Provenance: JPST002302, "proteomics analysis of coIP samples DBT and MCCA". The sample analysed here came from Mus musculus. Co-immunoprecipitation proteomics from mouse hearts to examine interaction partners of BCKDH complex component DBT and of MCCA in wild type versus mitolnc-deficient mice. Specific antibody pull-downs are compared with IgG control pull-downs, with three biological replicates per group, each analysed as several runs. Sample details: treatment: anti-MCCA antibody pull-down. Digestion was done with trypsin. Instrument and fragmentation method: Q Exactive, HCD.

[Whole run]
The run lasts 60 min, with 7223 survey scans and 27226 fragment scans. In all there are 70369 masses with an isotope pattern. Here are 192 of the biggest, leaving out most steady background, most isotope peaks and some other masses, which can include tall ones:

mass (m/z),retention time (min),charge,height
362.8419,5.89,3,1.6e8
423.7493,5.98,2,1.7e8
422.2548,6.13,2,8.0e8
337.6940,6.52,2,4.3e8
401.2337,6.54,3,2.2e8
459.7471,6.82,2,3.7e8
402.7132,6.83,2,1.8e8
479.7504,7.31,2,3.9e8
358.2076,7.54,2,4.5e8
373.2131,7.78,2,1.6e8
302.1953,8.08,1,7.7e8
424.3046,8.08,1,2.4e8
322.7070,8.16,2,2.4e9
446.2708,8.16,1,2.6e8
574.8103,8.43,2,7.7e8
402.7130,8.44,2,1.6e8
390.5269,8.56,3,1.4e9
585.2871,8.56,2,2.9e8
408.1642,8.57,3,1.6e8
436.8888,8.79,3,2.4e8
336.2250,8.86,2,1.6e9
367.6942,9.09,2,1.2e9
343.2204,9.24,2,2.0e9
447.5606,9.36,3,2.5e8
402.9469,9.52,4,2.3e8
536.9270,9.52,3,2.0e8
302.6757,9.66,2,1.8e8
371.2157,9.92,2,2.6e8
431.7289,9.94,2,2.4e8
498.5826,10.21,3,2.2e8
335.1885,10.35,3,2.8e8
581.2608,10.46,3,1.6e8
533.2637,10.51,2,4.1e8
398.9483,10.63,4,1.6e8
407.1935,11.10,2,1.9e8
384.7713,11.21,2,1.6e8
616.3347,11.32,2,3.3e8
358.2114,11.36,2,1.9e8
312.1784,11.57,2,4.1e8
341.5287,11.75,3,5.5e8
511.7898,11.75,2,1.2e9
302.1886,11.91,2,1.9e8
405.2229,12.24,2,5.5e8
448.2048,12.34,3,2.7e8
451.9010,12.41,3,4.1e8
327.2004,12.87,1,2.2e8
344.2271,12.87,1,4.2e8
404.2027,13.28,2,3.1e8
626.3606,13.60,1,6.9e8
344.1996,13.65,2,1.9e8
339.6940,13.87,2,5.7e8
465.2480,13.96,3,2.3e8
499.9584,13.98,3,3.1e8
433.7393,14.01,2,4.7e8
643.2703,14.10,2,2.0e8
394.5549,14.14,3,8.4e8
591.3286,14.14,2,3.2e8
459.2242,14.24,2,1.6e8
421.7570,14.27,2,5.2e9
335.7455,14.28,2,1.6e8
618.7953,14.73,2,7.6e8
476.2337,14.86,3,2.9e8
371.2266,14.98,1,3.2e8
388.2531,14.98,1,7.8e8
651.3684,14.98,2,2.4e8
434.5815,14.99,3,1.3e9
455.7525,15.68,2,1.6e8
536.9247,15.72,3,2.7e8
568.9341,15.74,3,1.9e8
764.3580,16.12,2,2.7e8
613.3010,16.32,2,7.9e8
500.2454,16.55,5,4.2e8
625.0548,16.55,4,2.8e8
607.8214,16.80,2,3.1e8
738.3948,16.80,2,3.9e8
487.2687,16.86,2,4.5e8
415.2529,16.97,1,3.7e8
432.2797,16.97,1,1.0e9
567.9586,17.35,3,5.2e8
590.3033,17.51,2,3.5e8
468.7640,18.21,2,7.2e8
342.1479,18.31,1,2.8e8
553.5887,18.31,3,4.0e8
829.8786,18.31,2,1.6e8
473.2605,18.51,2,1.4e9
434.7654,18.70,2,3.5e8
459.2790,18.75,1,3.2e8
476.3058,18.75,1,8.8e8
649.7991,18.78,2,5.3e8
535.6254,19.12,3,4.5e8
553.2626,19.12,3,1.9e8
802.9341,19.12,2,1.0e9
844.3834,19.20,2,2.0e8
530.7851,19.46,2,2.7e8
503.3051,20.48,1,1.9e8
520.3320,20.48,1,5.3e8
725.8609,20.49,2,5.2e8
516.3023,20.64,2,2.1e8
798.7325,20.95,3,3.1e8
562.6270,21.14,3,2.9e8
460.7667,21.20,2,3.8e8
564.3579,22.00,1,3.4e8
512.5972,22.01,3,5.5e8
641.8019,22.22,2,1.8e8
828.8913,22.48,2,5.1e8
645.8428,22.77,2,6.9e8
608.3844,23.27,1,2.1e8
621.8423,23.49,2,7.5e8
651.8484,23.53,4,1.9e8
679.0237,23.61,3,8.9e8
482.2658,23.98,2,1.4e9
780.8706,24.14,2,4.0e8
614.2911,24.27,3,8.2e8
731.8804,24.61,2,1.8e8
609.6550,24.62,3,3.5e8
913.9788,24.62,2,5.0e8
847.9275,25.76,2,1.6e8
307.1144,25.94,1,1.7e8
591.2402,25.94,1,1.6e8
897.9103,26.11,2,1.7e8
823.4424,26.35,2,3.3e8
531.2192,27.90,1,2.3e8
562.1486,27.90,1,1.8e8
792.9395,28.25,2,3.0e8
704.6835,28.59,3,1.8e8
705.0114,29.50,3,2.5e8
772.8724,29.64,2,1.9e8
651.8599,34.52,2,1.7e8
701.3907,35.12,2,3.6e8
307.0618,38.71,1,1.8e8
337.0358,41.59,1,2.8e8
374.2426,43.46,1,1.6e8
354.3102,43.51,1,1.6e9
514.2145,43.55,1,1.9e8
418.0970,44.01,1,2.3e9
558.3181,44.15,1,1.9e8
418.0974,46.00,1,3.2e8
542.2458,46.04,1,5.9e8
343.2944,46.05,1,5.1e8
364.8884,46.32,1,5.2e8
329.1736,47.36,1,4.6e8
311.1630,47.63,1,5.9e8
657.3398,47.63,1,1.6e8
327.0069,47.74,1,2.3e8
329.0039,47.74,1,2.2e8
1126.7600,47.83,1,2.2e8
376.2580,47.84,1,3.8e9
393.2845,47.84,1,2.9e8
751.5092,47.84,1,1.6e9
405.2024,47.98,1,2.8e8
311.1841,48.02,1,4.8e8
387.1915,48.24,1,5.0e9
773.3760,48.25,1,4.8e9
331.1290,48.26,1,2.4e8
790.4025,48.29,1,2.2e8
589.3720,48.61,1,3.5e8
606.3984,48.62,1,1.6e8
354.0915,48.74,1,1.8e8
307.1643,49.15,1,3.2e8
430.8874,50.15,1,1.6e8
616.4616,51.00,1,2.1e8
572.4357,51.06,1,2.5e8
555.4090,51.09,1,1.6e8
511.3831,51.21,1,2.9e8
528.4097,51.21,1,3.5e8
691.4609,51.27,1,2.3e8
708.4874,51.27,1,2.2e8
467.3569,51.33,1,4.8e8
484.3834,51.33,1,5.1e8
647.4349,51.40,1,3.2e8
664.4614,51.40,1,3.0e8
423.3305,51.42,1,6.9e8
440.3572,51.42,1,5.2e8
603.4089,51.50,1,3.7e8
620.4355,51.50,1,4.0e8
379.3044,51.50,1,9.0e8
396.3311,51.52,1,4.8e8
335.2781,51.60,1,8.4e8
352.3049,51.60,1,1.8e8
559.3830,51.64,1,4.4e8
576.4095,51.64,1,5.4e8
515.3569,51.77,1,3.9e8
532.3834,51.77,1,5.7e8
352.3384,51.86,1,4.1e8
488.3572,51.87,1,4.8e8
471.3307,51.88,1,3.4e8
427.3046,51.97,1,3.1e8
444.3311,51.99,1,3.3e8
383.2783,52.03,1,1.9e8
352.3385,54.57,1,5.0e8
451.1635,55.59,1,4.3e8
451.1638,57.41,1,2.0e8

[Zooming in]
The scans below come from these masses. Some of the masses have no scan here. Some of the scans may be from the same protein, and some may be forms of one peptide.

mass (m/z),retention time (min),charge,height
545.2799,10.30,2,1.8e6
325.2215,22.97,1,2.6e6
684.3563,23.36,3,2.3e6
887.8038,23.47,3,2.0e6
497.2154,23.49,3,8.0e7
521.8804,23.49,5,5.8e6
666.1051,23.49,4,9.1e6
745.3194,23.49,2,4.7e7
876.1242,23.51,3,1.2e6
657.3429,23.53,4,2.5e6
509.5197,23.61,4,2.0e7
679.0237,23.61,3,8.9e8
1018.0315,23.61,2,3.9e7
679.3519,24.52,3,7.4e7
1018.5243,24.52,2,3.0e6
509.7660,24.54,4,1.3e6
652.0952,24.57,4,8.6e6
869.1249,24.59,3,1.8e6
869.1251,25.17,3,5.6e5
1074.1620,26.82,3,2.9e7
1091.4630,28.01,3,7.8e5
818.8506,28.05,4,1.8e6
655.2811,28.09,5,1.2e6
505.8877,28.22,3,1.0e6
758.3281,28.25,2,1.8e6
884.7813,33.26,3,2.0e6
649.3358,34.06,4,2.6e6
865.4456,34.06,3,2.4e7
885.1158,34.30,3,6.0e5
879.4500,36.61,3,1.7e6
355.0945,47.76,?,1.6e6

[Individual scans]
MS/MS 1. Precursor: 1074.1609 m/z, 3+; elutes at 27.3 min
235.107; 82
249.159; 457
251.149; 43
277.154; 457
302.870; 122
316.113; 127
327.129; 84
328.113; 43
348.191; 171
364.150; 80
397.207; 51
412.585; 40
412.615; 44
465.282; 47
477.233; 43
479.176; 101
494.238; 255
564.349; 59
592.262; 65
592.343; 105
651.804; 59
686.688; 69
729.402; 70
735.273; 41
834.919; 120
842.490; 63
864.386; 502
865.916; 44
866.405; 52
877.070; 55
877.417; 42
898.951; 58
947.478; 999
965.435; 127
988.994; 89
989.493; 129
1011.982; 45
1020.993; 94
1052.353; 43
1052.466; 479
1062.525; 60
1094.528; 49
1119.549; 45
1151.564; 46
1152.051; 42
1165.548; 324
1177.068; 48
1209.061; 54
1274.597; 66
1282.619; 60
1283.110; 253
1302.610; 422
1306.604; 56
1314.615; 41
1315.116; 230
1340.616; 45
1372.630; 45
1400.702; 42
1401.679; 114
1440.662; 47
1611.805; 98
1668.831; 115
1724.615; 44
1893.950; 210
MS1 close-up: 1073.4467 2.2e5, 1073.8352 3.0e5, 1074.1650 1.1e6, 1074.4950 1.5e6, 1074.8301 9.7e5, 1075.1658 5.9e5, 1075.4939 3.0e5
Call: IYAEDPDNN(deam)FM(ox)PGAGPLVHLSTPSADMSTR
Posterior probability: 40%
Other candidates: IYAEDPDN(deam)NFM(ox)PGAGPLVHLSTPSADMSTR, 30%; IYAEDPDNNFM(ox)PGAGPLVHLSTPSADMSTR selected as M+1, 25%
Assigned peaks under the best match: 947.478 y_19^2+ | 864.386 y_8 | 1052.466 y_10 | 277.154 b_2 | 249.159 a_2 | 1302.610 y_12 | 1165.548 y_11 | 494.238 y_4 | 1893.950 y_19 | 348.191 b_3 | 989.493 y_20-64^2+ isotope | 965.435 y_9 | 316.113 internal-AED | 834.919 y_16^2+ | 1668.831 y_16 | 1401.679 y_13 | 479.176 internal-YAED | 1611.805 y_15 | 1020.993 y_20^2+ | 988.994 y_20-64^2+ | 327.129 internal-PDN | 235.107 internal-YA | 364.150 internal-YAE | 592.262 b_5 | 1062.525 y_21-64^2+ | 651.804 y_12^2+ | 898.951 y_18^2+ | 1306.604 b_25^2+ | 1209.061 y_23^2+ | 1094.528 y_21^2+ | 1177.068 y_23-64^2+ | 1011.982 y_20-18^2+ | 328.113 internal-DPD | 477.233 b_4 | 251.149 internal-HL | 1152.051 y_22^2+

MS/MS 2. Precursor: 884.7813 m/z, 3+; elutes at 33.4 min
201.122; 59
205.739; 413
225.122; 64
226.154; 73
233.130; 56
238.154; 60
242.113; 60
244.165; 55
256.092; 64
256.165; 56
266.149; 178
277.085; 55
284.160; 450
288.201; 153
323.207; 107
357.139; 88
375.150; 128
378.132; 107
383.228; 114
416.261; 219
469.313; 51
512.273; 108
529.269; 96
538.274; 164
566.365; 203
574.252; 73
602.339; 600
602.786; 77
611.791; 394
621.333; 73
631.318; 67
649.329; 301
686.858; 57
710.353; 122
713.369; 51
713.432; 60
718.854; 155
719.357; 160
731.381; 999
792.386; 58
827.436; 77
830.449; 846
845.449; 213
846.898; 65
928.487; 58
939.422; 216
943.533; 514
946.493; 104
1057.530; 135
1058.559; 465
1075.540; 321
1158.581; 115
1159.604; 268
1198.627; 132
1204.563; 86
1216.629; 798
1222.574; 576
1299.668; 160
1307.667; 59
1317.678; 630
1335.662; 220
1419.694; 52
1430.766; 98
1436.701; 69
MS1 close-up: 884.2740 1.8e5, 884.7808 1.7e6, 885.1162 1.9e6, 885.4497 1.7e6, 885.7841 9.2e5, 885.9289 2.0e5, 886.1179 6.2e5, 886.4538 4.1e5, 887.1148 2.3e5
Call: (ac)-LQVEHPVTEM(ox)ITGTDLVEWQLR
Posterior probability: 85%
Other candidates: something else, 15%
Assigned peaks: 731.381 y_5 | 830.449 y_6 | 1216.629 y_10 | 1317.678 y_11 | 602.339 y_4 | 1222.574 b_10 | 943.533 y_7 | 1058.559 y_8 | 284.160 b_2 | 611.791 b_10^2+ | 1075.540 b_9 | 649.329 b_5 | 1159.604 y_9 | 1335.662 b_11 | 416.261 y_3 | 845.449 b_7 | 266.149 b_2-18 | 538.274 b_9^2+ | 719.357 b_12^2+ isotope | 1299.668 y_11-18 | 718.854 b_12^2+ | 288.201 y_2 | 1057.530 b_9-18 | 1198.627 y_10-18 | 375.150 internal-TGTD | 1158.581 b_10-64 | 383.228 b_3 | 512.273 b_4 | 378.132 internal-TEM(ox) | 946.493 b_8 | 1430.766 y_12 | 529.269 b_9-18^2+ | 1204.563 b_10-18 | 827.436 b_7-18 | 602.786 b_10-18^2+ | 574.252 internal-PVTEM(ox) | 621.333 a_5 | 1436.701 b_12 | 631.318 b_5-18 | 846.898 b_15-17^2+ | 201.122 internal-VT | 1307.667 a_11 | 928.487 b_8-18 | 256.165 a_2 | 277.085 internal-EM(ox) | 713.369 y_5-18

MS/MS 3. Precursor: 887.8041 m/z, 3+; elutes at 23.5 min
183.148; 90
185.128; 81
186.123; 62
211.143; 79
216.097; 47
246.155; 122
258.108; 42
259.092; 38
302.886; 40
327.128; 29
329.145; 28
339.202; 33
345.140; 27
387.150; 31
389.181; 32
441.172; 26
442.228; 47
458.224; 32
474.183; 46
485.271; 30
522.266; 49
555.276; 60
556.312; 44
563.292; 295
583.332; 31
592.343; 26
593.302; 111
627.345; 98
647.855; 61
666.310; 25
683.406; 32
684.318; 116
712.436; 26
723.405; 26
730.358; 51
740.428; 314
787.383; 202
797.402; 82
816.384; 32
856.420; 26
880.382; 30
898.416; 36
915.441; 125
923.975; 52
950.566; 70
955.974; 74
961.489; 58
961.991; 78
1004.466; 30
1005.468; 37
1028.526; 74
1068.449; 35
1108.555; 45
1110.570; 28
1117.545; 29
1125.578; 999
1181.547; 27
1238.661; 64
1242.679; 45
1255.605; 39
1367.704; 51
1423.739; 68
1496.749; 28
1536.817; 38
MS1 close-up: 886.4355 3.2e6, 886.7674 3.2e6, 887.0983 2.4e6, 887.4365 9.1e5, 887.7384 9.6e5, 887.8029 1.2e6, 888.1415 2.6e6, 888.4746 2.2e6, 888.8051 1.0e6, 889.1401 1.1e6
Call: IAAGEK(cam)IPLSQEEIPLQGHAFEAR
Posterior probability: 90%
Assigned peaks: 1125.578 y_10 | 740.428 b_7 | 563.292 y_10^2+ | 787.383 y_7 | 915.441 y_8 | 246.155 y_2 | 684.318 internal-PLSQEE | 593.302 y_5 | 627.345 b_6 | 183.148 internal-IP-28 | 185.128 b_2 | 211.143 internal-IP | 961.991 y_17^2+ isotope | 1028.526 y_9 | 950.566 b_9 | 1423.739 b_13 | 1238.661 y_11 | 647.855 b_12^2+ | 555.276 internal-PLSQE | 961.489 y_17^2+ | 730.358 y_6 | 1367.704 y_12 | 522.266 y_4 | 442.228 b_5 | 216.097 internal-SQ | 474.183 internal-SQEE | 1108.555 y_10-17 | 258.108 internal-QE | 1536.817 b_14 | 259.092 internal-EE | 898.416 y_8-17 | 339.202 internal-PLQ | 458.224 y_8^2+ | 583.332 b_11^2+ | 387.150 internal-QEE | 485.271 internal-GEK(cam)I | 327.128 internal-SQE-18 | 1496.749 y_13 | 329.145 internal-AAGE | 345.140 internal-SQE | 723.405 b_7-17 | 712.436 a_7 | 856.420 y_15^2+

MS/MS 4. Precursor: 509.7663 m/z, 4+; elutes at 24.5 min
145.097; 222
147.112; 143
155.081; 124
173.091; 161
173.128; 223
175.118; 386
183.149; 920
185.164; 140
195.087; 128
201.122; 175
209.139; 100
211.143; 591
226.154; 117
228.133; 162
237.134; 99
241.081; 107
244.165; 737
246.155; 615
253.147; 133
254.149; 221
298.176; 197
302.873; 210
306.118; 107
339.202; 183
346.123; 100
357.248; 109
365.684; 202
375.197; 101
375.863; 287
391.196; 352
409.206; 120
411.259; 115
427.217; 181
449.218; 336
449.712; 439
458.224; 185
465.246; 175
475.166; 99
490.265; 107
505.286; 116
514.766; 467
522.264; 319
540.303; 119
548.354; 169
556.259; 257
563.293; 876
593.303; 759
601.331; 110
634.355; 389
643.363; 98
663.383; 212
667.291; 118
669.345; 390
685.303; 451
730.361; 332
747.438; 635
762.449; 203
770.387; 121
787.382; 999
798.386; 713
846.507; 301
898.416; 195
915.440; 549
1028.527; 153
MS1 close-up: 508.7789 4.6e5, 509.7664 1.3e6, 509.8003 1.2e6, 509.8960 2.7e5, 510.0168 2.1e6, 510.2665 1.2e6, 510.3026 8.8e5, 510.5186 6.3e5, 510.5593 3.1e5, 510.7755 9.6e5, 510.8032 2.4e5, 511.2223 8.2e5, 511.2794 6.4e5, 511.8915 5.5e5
Relative to scan 3, the neutral mass is about 625.35 Da lighter. The peaks in common include scan 3's y_4, y_5, y_6, y_7, y_8, y_8^2+, y_9 and y_10^2+. Shifted by that mass: scan 3's b_13 to 798.386 (b_7 here).
Call: IPLSQ(deam)EEIPLQGHAFEAR
Posterior probability: 95%
Assigned peaks: 787.382 y_7 | 183.149 a_2 | 563.293 y_10^2+ | 593.303 y_5 | 798.386 b_7 | 246.155 y_2 | 211.143 b_2 | 915.440 y_8 | 514.766 y_9^2+ | 685.303 internal-PLSQ(deam)EE | 449.712 y_8-17^2+ | 669.345 b_6 | 175.118 y_1 | 449.218 y_8-18^2+ | 730.361 y_6 | 522.264 y_4 | 375.863 y_10^3+ | 556.259 internal-PLSQ(deam)E | 173.128 internal-LS-28 | 365.684 y_6^2+ | 298.176 internal-PLS | 898.416 y_8-17 | 458.224 y_8^2+ | 339.202 internal-PLQ | 427.217 internal-PLSQ(deam) | 201.122 internal-LS | 1028.527 y_9 | 195.087 internal-GH | 770.387 a_7 | 540.303 b_5 | 411.259 b_4 | 375.197 y_3 | 346.123 internal-SQ(deam)E | 475.166 internal-SQ(deam)EE

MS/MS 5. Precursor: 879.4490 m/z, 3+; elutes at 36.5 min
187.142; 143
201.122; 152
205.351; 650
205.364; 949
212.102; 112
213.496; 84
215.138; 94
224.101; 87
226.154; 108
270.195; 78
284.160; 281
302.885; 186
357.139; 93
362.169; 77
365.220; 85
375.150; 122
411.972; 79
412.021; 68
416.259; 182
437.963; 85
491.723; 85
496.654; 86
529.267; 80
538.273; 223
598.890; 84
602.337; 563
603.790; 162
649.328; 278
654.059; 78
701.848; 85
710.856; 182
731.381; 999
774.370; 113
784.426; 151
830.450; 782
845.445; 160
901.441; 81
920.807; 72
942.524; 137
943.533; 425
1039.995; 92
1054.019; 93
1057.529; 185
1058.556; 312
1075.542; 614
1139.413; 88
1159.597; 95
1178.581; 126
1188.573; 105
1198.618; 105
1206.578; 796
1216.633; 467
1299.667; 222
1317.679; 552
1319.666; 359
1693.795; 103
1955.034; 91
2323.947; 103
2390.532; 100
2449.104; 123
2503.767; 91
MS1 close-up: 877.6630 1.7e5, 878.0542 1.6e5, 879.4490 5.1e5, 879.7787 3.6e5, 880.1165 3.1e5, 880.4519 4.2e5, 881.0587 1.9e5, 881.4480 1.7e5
Against scan 2, the neutral mass is about 16.00 Da lighter. Recurring here: that scan's y_4, y_5, y_6, y_7, y_8, y_9, y_10 and y_11. Shifted by that mass, divided by the ion's charge: that scan's b_10 to 1206.578, b_10^2+ to 603.790, b_11 to 1319.666, b_12^2+ to 710.856.
Call: (ac)-LQVEHPVTEMITGTDLVEWQLR
Posterior probability: 60%
Other candidates: something else, 40%
Assigned peaks: 731.381 y_5 | 1206.578 b_10 | 830.450 y_6 | 1075.542 b_9 | 602.337 y_4 | 1317.679 y_11 | 1216.633 y_10 | 943.533 y_7 | 1319.666 b_11 | 1058.556 y_8 | 284.160 b_2 | 649.328 b_5 | 538.273 b_9^2+ | 1299.667 y_11-18 | 1057.529 b_9-18 | 416.259 y_3 | 710.856 b_12^2+ | 603.790 b_10^2+ | 845.445 b_7 | 201.122 internal-VT | 187.142 internal-IT-28 | 1178.581 a_10 | 375.150 internal-TGTD | 1198.618 y_10-18 | 1188.573 b_10-18 | 1693.795 b_15 | 1159.597 y_9 | 215.138 internal-IT | 1054.019 y_18-18^2+ | 701.848 b_12-18^2+ | 365.220 b_3-18 | 529.267 b_9-18^2+

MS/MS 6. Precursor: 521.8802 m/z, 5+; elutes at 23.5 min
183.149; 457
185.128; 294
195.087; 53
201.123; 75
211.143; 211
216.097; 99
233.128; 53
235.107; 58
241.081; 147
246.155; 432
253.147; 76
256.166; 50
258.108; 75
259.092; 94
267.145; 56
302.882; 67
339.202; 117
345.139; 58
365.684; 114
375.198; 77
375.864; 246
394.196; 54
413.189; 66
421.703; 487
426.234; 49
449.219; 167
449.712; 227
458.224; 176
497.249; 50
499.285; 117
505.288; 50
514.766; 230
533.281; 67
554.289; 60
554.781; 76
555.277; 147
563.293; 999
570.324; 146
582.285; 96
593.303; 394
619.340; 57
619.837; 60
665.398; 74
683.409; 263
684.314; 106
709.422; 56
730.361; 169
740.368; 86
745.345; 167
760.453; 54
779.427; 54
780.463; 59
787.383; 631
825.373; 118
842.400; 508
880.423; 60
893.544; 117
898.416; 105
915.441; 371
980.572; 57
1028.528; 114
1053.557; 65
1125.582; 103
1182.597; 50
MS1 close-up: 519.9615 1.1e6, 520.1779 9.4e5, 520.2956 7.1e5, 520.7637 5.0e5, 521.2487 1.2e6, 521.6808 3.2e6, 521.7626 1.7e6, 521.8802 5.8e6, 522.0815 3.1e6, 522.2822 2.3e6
Call: IAAGEKIPLSQEEIPLQGHAFEAR selected as M+1
Posterior probability: 99%
Assigned peaks: 563.293 y_10^2+ | 787.383 y_7 | 183.149 internal-IP-28 | 246.155 y_2 | 593.303 y_5 | 915.441 y_8 | 185.128 b_2 | 683.409 b_7 | 375.864 y_10^3+ | 514.766 y_9^2+ | 449.712 y_8-17^2+ | 211.143 internal-IP | 458.224 y_8^2+ | 730.361 y_6 | 449.219 y_8-18^2+ | 555.277 internal-PLSQE | 241.081 internal-EE-18 | 570.324 b_6 | 339.202 internal-PLQ | 893.544 b_9 | 365.684 y_6^2+ | 1028.528 y_9 | 684.314 internal-PLSQEE | 898.416 y_8-17 | 1125.582 y_10 | 216.097 internal-SQ | 259.092 internal-EE | 740.368 y_13-17^2+ | 375.198 y_3 | 554.781 y_10-17^2+ | 201.123 internal-LS | 258.108 internal-QE | 665.398 b_7-18 | 533.281 internal-PLQGH | 413.189 internal-GHAF | 619.837 y_11^2+ | 554.289 y_10-18^2+ | 780.463 b_8 | 345.139 internal-SQE | 619.340 b_12^2+ | 980.572 b_10 | 394.196 y_7^2+ | 195.087 internal-GH | 256.166 b_3 | 426.234 internal-PLSQ

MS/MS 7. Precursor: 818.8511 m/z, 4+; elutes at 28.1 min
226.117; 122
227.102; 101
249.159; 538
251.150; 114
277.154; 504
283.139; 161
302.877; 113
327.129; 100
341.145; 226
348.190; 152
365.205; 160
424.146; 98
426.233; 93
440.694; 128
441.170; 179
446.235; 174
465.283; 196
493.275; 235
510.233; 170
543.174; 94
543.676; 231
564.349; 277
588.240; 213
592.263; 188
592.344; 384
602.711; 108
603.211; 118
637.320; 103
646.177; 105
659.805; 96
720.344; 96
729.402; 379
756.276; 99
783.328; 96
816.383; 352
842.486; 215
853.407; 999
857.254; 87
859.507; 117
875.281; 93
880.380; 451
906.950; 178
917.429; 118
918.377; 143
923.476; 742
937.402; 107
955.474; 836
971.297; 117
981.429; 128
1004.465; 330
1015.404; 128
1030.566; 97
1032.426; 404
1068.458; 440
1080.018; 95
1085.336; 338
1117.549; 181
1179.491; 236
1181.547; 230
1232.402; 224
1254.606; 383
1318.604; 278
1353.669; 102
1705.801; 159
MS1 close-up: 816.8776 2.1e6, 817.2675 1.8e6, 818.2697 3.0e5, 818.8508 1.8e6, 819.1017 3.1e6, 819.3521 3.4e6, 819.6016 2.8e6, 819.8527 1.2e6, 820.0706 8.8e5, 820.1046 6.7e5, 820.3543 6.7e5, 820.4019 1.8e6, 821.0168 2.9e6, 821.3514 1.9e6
Call: IYAEDPDNNFMPGAGPLVHLSTPSADM(ox)STR with an iron(III) ion in place of three protons (+52.911 Da) (unlocalised)
Posterior probability: 90%
Assigned peaks: 955.474 y_19^2+ | 923.476 y_19-64^2+ | 249.159 a_2 | 277.154 b_2 | 880.380 y_8 | 1068.458 y_10 | 1254.606 y_12-64 | 816.383 y_8-64 | 1085.336 b_9 | 1004.465 y_10-64 | 1318.604 y_12 | 493.275 internal-PGAGPL | 1181.547 y_11 | 1232.402 b_10 | 592.263 b_5 | 1117.549 y_11-64 | 906.950 y_18^2+ | 446.235 y_4-64 | 510.233 y_4 | 283.139 internal-PGAG | 348.190 b_3 | 440.694 y_8^2+ | 981.429 y_9 | 226.117 internal-PGA | 917.429 y_9-64 | 971.297 b_8 | 637.320 y_19^3+ | 1353.669 y_13-64 | 783.328 y_7 | 659.805 y_12^2+ | 857.254 b_7

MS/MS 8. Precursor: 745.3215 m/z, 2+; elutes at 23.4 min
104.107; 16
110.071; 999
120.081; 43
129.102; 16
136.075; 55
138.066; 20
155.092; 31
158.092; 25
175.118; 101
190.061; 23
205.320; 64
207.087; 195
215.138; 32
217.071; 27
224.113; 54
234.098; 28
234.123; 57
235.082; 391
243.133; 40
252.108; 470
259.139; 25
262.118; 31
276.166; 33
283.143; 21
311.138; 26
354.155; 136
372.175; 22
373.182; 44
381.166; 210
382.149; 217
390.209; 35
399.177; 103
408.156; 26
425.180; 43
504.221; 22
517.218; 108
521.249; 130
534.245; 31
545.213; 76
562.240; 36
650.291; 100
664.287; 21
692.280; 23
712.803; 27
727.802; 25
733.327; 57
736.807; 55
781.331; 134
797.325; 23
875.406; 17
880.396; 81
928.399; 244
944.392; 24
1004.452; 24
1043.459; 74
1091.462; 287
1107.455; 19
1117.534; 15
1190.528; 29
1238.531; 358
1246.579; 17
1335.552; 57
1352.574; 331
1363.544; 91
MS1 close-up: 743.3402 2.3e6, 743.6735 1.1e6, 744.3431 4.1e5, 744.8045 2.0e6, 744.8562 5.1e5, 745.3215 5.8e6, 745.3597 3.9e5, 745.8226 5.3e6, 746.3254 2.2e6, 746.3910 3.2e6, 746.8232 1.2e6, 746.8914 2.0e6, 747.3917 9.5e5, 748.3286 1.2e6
Call: HNFYFMEMNTR
Posterior probability: 99%
Assigned peaks: 110.071 imm H | 252.108 b_2 | 235.082 b_2-17 | 1238.531 y_9 | 1352.574 y_10 | 1091.462 y_8 | 928.399 y_7 | 382.149 b_3-17 | 381.166 b_3-18 | 781.331 y_6 | 521.249 y_4 | 399.177 b_3 | 175.118 y_1 | 650.291 y_5 | 545.213 b_4-17 | 234.123 internal-NF-28 | 1335.552 y_10-17 | 136.075 imm Y | 736.807 precursor-17^2+ | 224.113 a_2 | 373.182 y_3-17 | 120.081 imm F | 425.180 internal-NFY | 562.240 b_4 | 390.209 y_3 | 276.166 y_2 | 262.118 internal-NF | 534.245 a_4 | 234.098 b_2-18 | 408.156 internal-FME | 311.138 internal-FY | 259.139 y_2-17 | 158.092 y_1-17 | 692.280 b_5-17 | 504.221 y_4-17 | 283.143 internal-FY-28
Further peaks fit a co-eluting peptide: IEELEEEIEAER/2 at m/z 744.86, with 243.133 b_2 | 372.175 b_3 | 875.406 y_7 | 1004.452 y_8 | 1117.534 y_9 | 1246.579 y_10

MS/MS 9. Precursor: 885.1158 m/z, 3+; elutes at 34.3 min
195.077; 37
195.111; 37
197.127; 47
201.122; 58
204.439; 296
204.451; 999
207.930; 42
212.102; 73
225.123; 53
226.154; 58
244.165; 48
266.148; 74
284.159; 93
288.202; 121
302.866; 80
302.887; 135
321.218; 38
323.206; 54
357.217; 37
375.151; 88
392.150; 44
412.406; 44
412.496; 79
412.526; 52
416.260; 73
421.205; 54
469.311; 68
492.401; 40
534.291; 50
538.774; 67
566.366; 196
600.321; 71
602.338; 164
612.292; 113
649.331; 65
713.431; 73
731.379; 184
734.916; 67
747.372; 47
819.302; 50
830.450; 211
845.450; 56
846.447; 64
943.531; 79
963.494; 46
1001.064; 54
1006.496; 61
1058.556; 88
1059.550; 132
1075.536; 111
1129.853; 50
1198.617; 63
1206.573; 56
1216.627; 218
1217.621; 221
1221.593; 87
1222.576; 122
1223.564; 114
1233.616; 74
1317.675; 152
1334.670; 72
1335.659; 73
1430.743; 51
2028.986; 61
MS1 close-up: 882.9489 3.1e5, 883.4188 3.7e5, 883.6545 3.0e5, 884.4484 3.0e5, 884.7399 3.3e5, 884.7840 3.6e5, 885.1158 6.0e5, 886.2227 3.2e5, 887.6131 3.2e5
Call: (carb)-LQVEHPVTEM(ox)ITGTDLVEWQLR
Posterior probability: 40%
Other candidates: something else, 60%
Assigned peaks: 1217.621 y_10 isotope | 1216.627 y_10 | 830.450 y_6 | 731.379 y_5 | 602.338 y_4 | 1317.675 y_11 | 288.202 y_2 | 1223.564 b_10 | 612.292 b_10^2+ | 375.151 internal-TGTD | 1058.556 y_8 | 943.531 y_7 | 416.260 y_3 | 538.774 b_9^2+ | 846.447 b_7 | 1198.617 y_10-18 | 1430.743 y_12 | 747.372 b_6

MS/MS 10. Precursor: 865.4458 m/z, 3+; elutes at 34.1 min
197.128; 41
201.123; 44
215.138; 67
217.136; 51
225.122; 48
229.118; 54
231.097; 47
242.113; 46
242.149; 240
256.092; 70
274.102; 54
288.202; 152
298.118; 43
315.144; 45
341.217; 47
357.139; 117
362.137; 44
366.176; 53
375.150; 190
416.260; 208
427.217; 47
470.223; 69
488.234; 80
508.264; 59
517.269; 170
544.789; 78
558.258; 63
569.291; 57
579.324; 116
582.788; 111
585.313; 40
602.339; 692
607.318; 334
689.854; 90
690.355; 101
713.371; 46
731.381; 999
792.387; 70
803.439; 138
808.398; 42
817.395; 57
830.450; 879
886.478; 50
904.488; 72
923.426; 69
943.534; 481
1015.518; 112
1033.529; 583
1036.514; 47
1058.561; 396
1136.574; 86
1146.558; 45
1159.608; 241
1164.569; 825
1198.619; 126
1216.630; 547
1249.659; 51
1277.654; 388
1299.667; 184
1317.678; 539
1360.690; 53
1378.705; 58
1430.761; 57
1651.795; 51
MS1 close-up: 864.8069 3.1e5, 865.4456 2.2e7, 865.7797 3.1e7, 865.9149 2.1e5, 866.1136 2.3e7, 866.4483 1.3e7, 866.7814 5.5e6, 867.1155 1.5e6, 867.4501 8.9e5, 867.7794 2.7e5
Compared with scan 2, the neutral mass is about 58.01 Da lighter. Recurring here: that scan's y_5, y_6, y_7, y_8, y_9, y_10, y_11 and y_12. Shifted by that mass, divided by the ion's charge: that scan's b_10 to 1164.569, b_10^2+ to 582.788, b_11 to 1277.654, b_12 to 1378.705, b_12^2+ to 689.854.
Call: LQVEHPVTEMITGTDLVEWQLR
Posterior probability: 99%
Assigned peaks: 731.381 y_5 | 830.450 y_6 | 1164.569 b_10 | 602.339 y_4 | 1033.529 b_9 | 1216.630 y_10 | 1317.678 y_11 | 943.534 y_7 | 1058.561 y_8 | 1277.654 b_11 | 607.318 b_5 | 1159.608 y_9 | 242.149 b_2 | 416.260 y_3 | 375.150 internal-TGTD | 1299.667 y_11-18 | 517.269 b_9^2+ | 288.202 y_2 | 803.439 b_7 | 1198.619 y_10-18 | 579.324 a_5 | 1015.518 b_9-18 | 582.788 b_10^2+ | 690.355 b_12^2+ isotope | 689.854 b_12^2+ | 1136.574 a_10 | 904.488 b_8 | 256.092 internal-GTD-18 | 215.138 internal-IT | 558.258 internal-PVTEM | 508.264 b_9-18^2+ | 1378.705 b_12 | 1430.761 y_12 | 817.395 b_15-18^2+ | 229.118 internal-VE | 274.102 internal-GTD | 1360.690 b_12-18 | 366.176 internal-VEH | 1249.659 a_11 | 1651.795 b_15 | 886.478 b_8-18 | 225.122 b_2-17 | 427.217 internal-PVTE | 341.217 b_3 | 231.097 internal-TE | 713.371 y_5-18 | 315.144 internal-WQ | 1146.558 b_10-18 | 201.123 internal-VT | 362.137 internal-TEM | 197.128 internal-PV | 585.313 y_4-17

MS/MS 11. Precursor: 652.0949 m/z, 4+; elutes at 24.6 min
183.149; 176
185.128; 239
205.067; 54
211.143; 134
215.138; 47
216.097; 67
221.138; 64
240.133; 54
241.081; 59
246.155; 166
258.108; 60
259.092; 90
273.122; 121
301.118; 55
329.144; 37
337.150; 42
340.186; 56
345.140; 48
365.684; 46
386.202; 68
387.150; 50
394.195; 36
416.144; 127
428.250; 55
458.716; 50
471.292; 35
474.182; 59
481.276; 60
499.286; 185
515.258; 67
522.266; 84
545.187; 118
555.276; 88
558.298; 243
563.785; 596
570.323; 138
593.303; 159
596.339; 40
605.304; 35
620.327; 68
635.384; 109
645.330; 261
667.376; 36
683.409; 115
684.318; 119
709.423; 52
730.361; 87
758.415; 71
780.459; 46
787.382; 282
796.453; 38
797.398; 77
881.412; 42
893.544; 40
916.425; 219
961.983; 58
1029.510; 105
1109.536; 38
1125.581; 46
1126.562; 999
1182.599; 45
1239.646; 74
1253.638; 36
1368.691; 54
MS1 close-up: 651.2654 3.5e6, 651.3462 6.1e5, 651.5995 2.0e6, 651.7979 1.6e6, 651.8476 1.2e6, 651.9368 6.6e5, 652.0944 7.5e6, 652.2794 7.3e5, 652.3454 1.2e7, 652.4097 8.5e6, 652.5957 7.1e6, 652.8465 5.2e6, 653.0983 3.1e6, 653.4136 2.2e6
Against scan 3, this peptide measures about 56.04 Da lighter. The peaks in common include scan 3's b_2, y_2, y_4, y_5, y_6 and y_7.
Call: IAAGEKIPLSQEEIPLQ(deam)GHAFEAR
Posterior probability: 99%
Assigned peaks: 1126.562 y_10 | 563.785 y_10^2+ | 787.382 y_7 | 185.128 b_2 | 916.425 y_8 | 183.149 internal-IP-28 | 246.155 y_2 | 593.303 y_5 | 570.323 b_6 | 211.143 internal-IP | 684.318 internal-PLSQEE | 683.409 b_7 | 1029.510 y_9 | 259.092 internal-EE | 555.276 y_10-17^2+ | 730.361 y_6 | 522.266 y_4 | 1239.646 y_11 | 620.327 y_11^2+ | 386.202 internal-AGEK | 216.097 internal-SQ | 515.258 y_9^2+ | 258.108 internal-QE | 241.081 internal-EE-18 | 474.182 internal-SQEE | 961.983 y_17^2+ | 340.186 internal-EIP | 428.250 internal-GEKI | 1368.691 y_12 | 458.716 y_8^2+ | 387.150 internal-QEE | 345.140 internal-SQE | 365.684 y_6^2+ | 780.459 b_8 | 893.544 b_9 | 1109.536 y_10-17 | 329.144 internal-AAGE | 394.195 y_7^2+ | 605.304 internal-PLQ(deam)GHA

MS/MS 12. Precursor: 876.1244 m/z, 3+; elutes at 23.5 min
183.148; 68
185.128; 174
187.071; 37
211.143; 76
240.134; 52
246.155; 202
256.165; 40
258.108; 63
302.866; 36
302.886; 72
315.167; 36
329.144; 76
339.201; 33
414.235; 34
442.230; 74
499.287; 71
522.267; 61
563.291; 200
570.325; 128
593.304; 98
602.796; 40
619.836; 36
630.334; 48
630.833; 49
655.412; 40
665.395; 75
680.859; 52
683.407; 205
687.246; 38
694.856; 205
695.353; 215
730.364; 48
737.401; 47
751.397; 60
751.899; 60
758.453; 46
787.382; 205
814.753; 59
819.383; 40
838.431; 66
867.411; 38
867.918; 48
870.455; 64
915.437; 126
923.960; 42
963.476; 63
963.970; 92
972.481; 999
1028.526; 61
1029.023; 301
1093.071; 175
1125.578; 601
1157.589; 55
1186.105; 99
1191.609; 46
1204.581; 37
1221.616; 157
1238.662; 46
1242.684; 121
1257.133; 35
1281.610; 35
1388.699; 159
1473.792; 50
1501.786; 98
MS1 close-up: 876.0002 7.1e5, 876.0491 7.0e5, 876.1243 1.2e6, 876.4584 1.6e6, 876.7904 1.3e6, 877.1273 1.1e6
Against scan 3, this peptide measures about 35.04 Da lighter. Recurring here: that scan's y_5, y_6, y_7, y_8, y_9, y_10, y_10^2+ and y_11. Moved by the same mass: that scan's b_13 to 1388.699, b_14 to 1501.786.
Call: IAAGEKIPLSQEEIPLQGHAFEAR + a sodium ion in place of a proton (+21.982 Da) (site open)
Posterior probability: 90%
Assigned peaks: 972.481 y_17^2+ | 1125.578 y_10 | 1029.023 y_18^2+ | 695.353 y_12^2+ | 787.382 y_7 | 683.407 b_7 | 694.856 b_13^2+ | 246.155 y_2 | 563.291 y_10^2+ | 1093.071 y_19^2+ | 185.128 b_2 | 1388.699 b_13 | 1221.616 y_22^2+ | 570.325 b_6 | 915.437 y_8 | 1186.105 y_21^2+ | 1501.786 b_14 | 593.304 y_5 | 963.970 y_17-17^2+ | 329.144 internal-AAGE | 211.143 internal-IP | 665.395 b_7-18 | 442.230 b_5 | 183.148 internal-IP-28 | 838.431 y_23^3+ | 870.455 precursor-17^3+ | 963.476 y_17-18^2+ | 258.108 internal-QE | 522.267 y_4 | 1028.526 y_9 | 751.899 b_14^2+ isotope | 751.397 b_14^2+ | 814.753 y_22^3+ | 1157.589 y_20^2+ | 1473.792 a_14 | 730.364 y_6 | 867.918 y_15^2+ isotope | 1238.662 y_11 | 923.960 y_16^2+ | 256.165 b_3 | 655.412 a_7 | 867.411 y_15^2+ | 187.071 internal-GE | 315.167 internal-GEK | 619.836 y_11^2+ | 1257.133 y_23^2+ | 414.235 a_5 | 339.201 internal-PLQ

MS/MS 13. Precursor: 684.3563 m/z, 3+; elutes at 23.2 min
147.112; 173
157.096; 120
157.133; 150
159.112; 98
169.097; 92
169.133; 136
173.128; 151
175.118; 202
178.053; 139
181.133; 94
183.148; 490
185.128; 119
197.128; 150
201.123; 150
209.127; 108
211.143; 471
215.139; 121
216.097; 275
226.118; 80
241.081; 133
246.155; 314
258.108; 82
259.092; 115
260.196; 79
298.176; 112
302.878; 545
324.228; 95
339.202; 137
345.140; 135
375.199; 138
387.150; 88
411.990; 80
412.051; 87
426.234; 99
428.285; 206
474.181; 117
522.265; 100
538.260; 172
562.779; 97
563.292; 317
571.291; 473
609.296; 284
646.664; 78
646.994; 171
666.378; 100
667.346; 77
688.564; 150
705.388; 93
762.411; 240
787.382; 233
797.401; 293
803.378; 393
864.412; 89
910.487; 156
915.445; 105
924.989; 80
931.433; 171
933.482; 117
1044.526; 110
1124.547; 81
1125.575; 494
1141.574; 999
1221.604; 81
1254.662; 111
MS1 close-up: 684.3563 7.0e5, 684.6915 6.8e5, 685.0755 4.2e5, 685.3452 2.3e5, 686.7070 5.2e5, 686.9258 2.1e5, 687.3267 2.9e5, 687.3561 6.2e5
Call: unidentified

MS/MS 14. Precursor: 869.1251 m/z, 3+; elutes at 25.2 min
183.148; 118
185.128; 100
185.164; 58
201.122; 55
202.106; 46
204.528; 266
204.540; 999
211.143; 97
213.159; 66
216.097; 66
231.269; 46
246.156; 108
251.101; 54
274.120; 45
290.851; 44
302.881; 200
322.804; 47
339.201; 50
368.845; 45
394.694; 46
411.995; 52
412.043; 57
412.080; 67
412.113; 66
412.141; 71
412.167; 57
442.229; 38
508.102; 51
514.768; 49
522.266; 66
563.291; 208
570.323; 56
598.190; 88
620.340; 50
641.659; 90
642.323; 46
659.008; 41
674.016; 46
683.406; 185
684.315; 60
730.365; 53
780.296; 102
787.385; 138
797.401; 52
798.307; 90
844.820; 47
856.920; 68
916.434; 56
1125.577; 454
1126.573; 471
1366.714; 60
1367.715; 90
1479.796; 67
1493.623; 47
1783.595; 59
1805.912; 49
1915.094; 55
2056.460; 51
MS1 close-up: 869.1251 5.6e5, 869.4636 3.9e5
Call: IAAGEKIPLSQ(deam)EEIPLQGHAFEAR
Posterior probability: 35%
Other candidates: IAAGEKIPLSQEEIPLQ(deam)GHAFEAR, 5%; something else, 60%
These differ only in where the modification sits.
Assigned peaks under the best match: 1126.573 y_10 isotope | 1125.577 y_10 | 563.291 y_10^2+ | 683.406 b_7 | 787.385 y_7 | 246.156 y_2 | 185.128 b_2 | 1367.715 b_13 | 856.920 y_15^2+ | 522.266 y_4 | 570.323 b_6 | 730.365 y_6 | 339.201 internal-PLQ | 514.768 y_9^2+ | 442.229 b_5

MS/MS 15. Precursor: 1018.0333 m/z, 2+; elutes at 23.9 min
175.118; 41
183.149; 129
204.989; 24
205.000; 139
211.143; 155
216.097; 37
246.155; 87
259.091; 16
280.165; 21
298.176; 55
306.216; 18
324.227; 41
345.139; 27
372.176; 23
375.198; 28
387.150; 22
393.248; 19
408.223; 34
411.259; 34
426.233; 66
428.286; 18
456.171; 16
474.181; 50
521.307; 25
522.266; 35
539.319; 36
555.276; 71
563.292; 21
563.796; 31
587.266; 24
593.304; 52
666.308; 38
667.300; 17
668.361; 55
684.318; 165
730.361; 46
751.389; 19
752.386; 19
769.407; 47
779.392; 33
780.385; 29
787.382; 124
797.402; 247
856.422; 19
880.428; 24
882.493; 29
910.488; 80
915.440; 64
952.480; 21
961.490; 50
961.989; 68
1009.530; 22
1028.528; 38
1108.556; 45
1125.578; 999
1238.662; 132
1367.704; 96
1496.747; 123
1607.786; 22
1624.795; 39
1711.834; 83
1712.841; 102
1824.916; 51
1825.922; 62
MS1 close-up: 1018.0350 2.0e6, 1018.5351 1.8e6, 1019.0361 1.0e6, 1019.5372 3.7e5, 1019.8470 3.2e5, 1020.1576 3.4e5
Against scan 4, the neutral mass is about 0.98 Da lighter. The peaks in common include that scan's y_3, y_4, y_5, y_6, y_7, y_8, y_9 and y_10^2+. Moved by the same mass: scan 4's b_5 to 539.319, b_6 to 668.361, b_7 to 797.402.
Call: IPLSQEEIPLQGHAFEAR
Posterior probability: 99%
Assigned peaks: 1125.578 y_10 | 797.402 b_7 | 684.318 internal-PLSQEE | 211.143 b_2 | 1238.662 y_11 | 183.149 a_2 | 787.382 y_7 | 1496.747 y_13 | 1712.841 y_15 isotope | 1367.704 y_12 | 246.155 y_2 | 1711.834 y_15 | 910.488 b_8 | 555.276 internal-PLSQE | 961.989 y_17^2+ isotope | 426.233 internal-PLSQ | 915.440 y_8 | 1825.922 y_16 isotope | 298.176 internal-PLS | 668.361 b_6 | 593.304 y_5 | 1824.916 y_16 | 474.181 internal-SQEE | 961.490 y_17^2+ | 769.407 a_7 | 730.361 y_6 | 1108.556 y_10-17 | 175.118 y_1 | 324.227 b_3 | 1624.795 y_14 | 1028.528 y_9 | 216.097 internal-SQ | 539.319 b_5 | 522.266 y_4 | 411.259 b_4 | 779.392 b_7-18 | 882.493 a_8 | 375.198 y_3 | 345.139 internal-SQE | 521.307 b_5-18 | 372.176 internal-EEI | 1607.786 y_14-17 | 387.150 internal-QEE | 280.165 internal-PLS-18 | 952.480 y_17-18^2+ | 563.292 y_10^2+ | 393.248 b_4-18 | 856.422 y_15^2+ | 306.216 b_3-18 | 259.091 internal-EE

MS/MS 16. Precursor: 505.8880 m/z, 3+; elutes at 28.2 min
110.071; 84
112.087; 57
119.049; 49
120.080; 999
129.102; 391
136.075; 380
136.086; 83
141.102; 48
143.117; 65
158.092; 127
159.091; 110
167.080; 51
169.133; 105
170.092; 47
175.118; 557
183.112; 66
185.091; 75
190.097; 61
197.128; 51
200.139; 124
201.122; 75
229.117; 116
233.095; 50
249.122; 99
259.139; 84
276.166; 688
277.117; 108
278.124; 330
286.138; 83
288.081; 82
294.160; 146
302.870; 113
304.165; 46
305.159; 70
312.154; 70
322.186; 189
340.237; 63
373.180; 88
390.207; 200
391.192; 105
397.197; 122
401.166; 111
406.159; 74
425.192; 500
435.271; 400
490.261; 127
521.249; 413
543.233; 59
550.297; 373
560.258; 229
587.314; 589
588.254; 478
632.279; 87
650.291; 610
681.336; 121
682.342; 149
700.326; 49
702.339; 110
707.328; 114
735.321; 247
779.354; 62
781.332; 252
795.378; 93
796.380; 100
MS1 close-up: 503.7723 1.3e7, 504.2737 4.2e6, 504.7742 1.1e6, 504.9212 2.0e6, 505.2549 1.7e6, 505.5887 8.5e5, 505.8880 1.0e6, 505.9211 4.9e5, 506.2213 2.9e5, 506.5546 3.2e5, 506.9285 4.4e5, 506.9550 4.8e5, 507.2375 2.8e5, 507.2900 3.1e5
Compared with scan 8, the neutral mass is about 26.01 Da heavier. The peaks in common include scan 8's y_1, y_2, y_3, y_4, y_5 and y_6. Moved by the same mass: that scan's b_2 to 278.124, b_3 to 425.192, b_4 to 588.254.
Call: (+26)-HNFYFMEMNTR
Posterior probability: 90%
Assigned peaks: 120.080 imm F | 276.166 y_2 | 650.291 y_5 | 175.118 y_1 | 425.192 b_3 | 588.254 b_4 | 521.249 y_4 | 136.075 imm Y | 278.124 b_2 | 781.332 y_6 | 735.321 b_5 | 560.258 a_4 | 390.207 y_3 | 158.092 y_1-17 | 397.197 a_3 | 707.328 a_5 | 373.180 y_3-17 | 632.279 y_5-18 | 110.071 imm H | 259.139 y_2-17 | 136.086 a_1 | 112.087 imm R-17

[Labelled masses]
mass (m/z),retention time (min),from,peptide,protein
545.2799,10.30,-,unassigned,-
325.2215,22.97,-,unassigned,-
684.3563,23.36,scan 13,unassigned,-
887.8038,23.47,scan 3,IAAGEK(cam)IPLSQEEIPLQGHAFEAR,Mccc1
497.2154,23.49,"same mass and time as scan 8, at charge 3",HNFYFMEMNTR,Mccc1
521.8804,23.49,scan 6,IAAGEKIPLSQEEIPLQGHAFEAR selected as M+1,Mccc1
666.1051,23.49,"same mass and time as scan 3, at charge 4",IAAGEK(cam)IPLSQEEIPLQGHAFEAR,Mccc1
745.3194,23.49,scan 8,HNFYFMEMNTR,Mccc1
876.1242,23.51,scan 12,"IAAGEKIPLSQEEIPLQGHAFEAR plus a sodium ion in place of a proton (+21.982 Da), site not determined",Mccc1
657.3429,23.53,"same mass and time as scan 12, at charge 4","IAAGEKIPLSQEEIPLQGHAFEAR, carrying a sodium ion in place of a proton (+21.982 Da) at an undetermined site",Mccc1
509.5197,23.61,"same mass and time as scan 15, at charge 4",IPLSQEEIPLQGHAFEAR,Mccc1
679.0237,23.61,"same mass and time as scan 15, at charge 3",IPLSQEEIPLQGHAFEAR,Mccc1
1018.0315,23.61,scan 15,IPLSQEEIPLQGHAFEAR,Mccc1
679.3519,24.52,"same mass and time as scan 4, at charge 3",IPLSQ(deam)EEIPLQGHAFEAR,Mccc1
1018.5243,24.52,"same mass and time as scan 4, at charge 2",IPLSQ(deam)EEIPLQGHAFEAR,Mccc1
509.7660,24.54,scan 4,IPLSQ(deam)EEIPLQGHAFEAR,Mccc1
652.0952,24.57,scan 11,IAAGEKIPLSQEEIPLQ(deam)GHAFEAR,Mccc1
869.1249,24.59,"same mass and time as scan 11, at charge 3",IAAGEKIPLSQEEIPLQ(deam)GHAFEAR,Mccc1
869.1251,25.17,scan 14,IAAGEKIPLSQ(deam)EEIPLQGHAFEAR (only a guess),"Mccc1, if the peptide is right"
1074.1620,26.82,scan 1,IYAEDPDNN(deam)FM(ox)PGAGPLVHLSTPSADMSTR (modification uncertain),Mccc1
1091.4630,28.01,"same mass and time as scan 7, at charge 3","IYAEDPDNNFMPGAGPLVHLSTPSADM(ox)STR plus an iron(III) ion in place of three protons (+52.911 Da), site not determined",Mccc1
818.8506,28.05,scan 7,"IYAEDPDNNFMPGAGPLVHLSTPSADM(ox)STR, carrying an iron(III) ion in place of three protons (+52.911 Da) at an undetermined site",Mccc1
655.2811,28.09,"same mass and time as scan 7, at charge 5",IYAEDPDNNFMPGAGPLVHLSTPSADM(ox)STR with an iron(III) ion in place of three protons (+52.911 Da); the site is not settled,Mccc1
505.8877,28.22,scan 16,(+26)-HNFYFMEMNTR,Mccc1
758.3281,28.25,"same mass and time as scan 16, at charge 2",(+26)-HNFYFMEMNTR,Mccc1
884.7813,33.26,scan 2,(ac)-LQVEHPVTEM(ox)ITGTDLVEWQLR,Mccc1
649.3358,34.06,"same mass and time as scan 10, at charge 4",LQVEHPVTEMITGTDLVEWQLR,Mccc1
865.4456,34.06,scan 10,LQVEHPVTEMITGTDLVEWQLR,Mccc1
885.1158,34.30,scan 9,(carb)-LQVEHPVTEM(ox)ITGTDLVEWQLR (only a guess),"Mccc1, if the peptide is right"
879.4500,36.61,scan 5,(ac)-LQVEHPVTEMITGTDLVEWQLR (uncertain),"Mccc1, if the peptide is right"
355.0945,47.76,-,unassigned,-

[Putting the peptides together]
- Scans 1, 2, 3, 4, 6, 7, 8, 10, 11, 12, 15 and 16: 5 peptides of Methylcrotonoyl-CoA carboxylase subunit alpha, mitochondrial (Mccc1, Q99MR8). These scans cover residues 325-411 of its 717 residues. Scans 5, 9 and 14 may belong here too.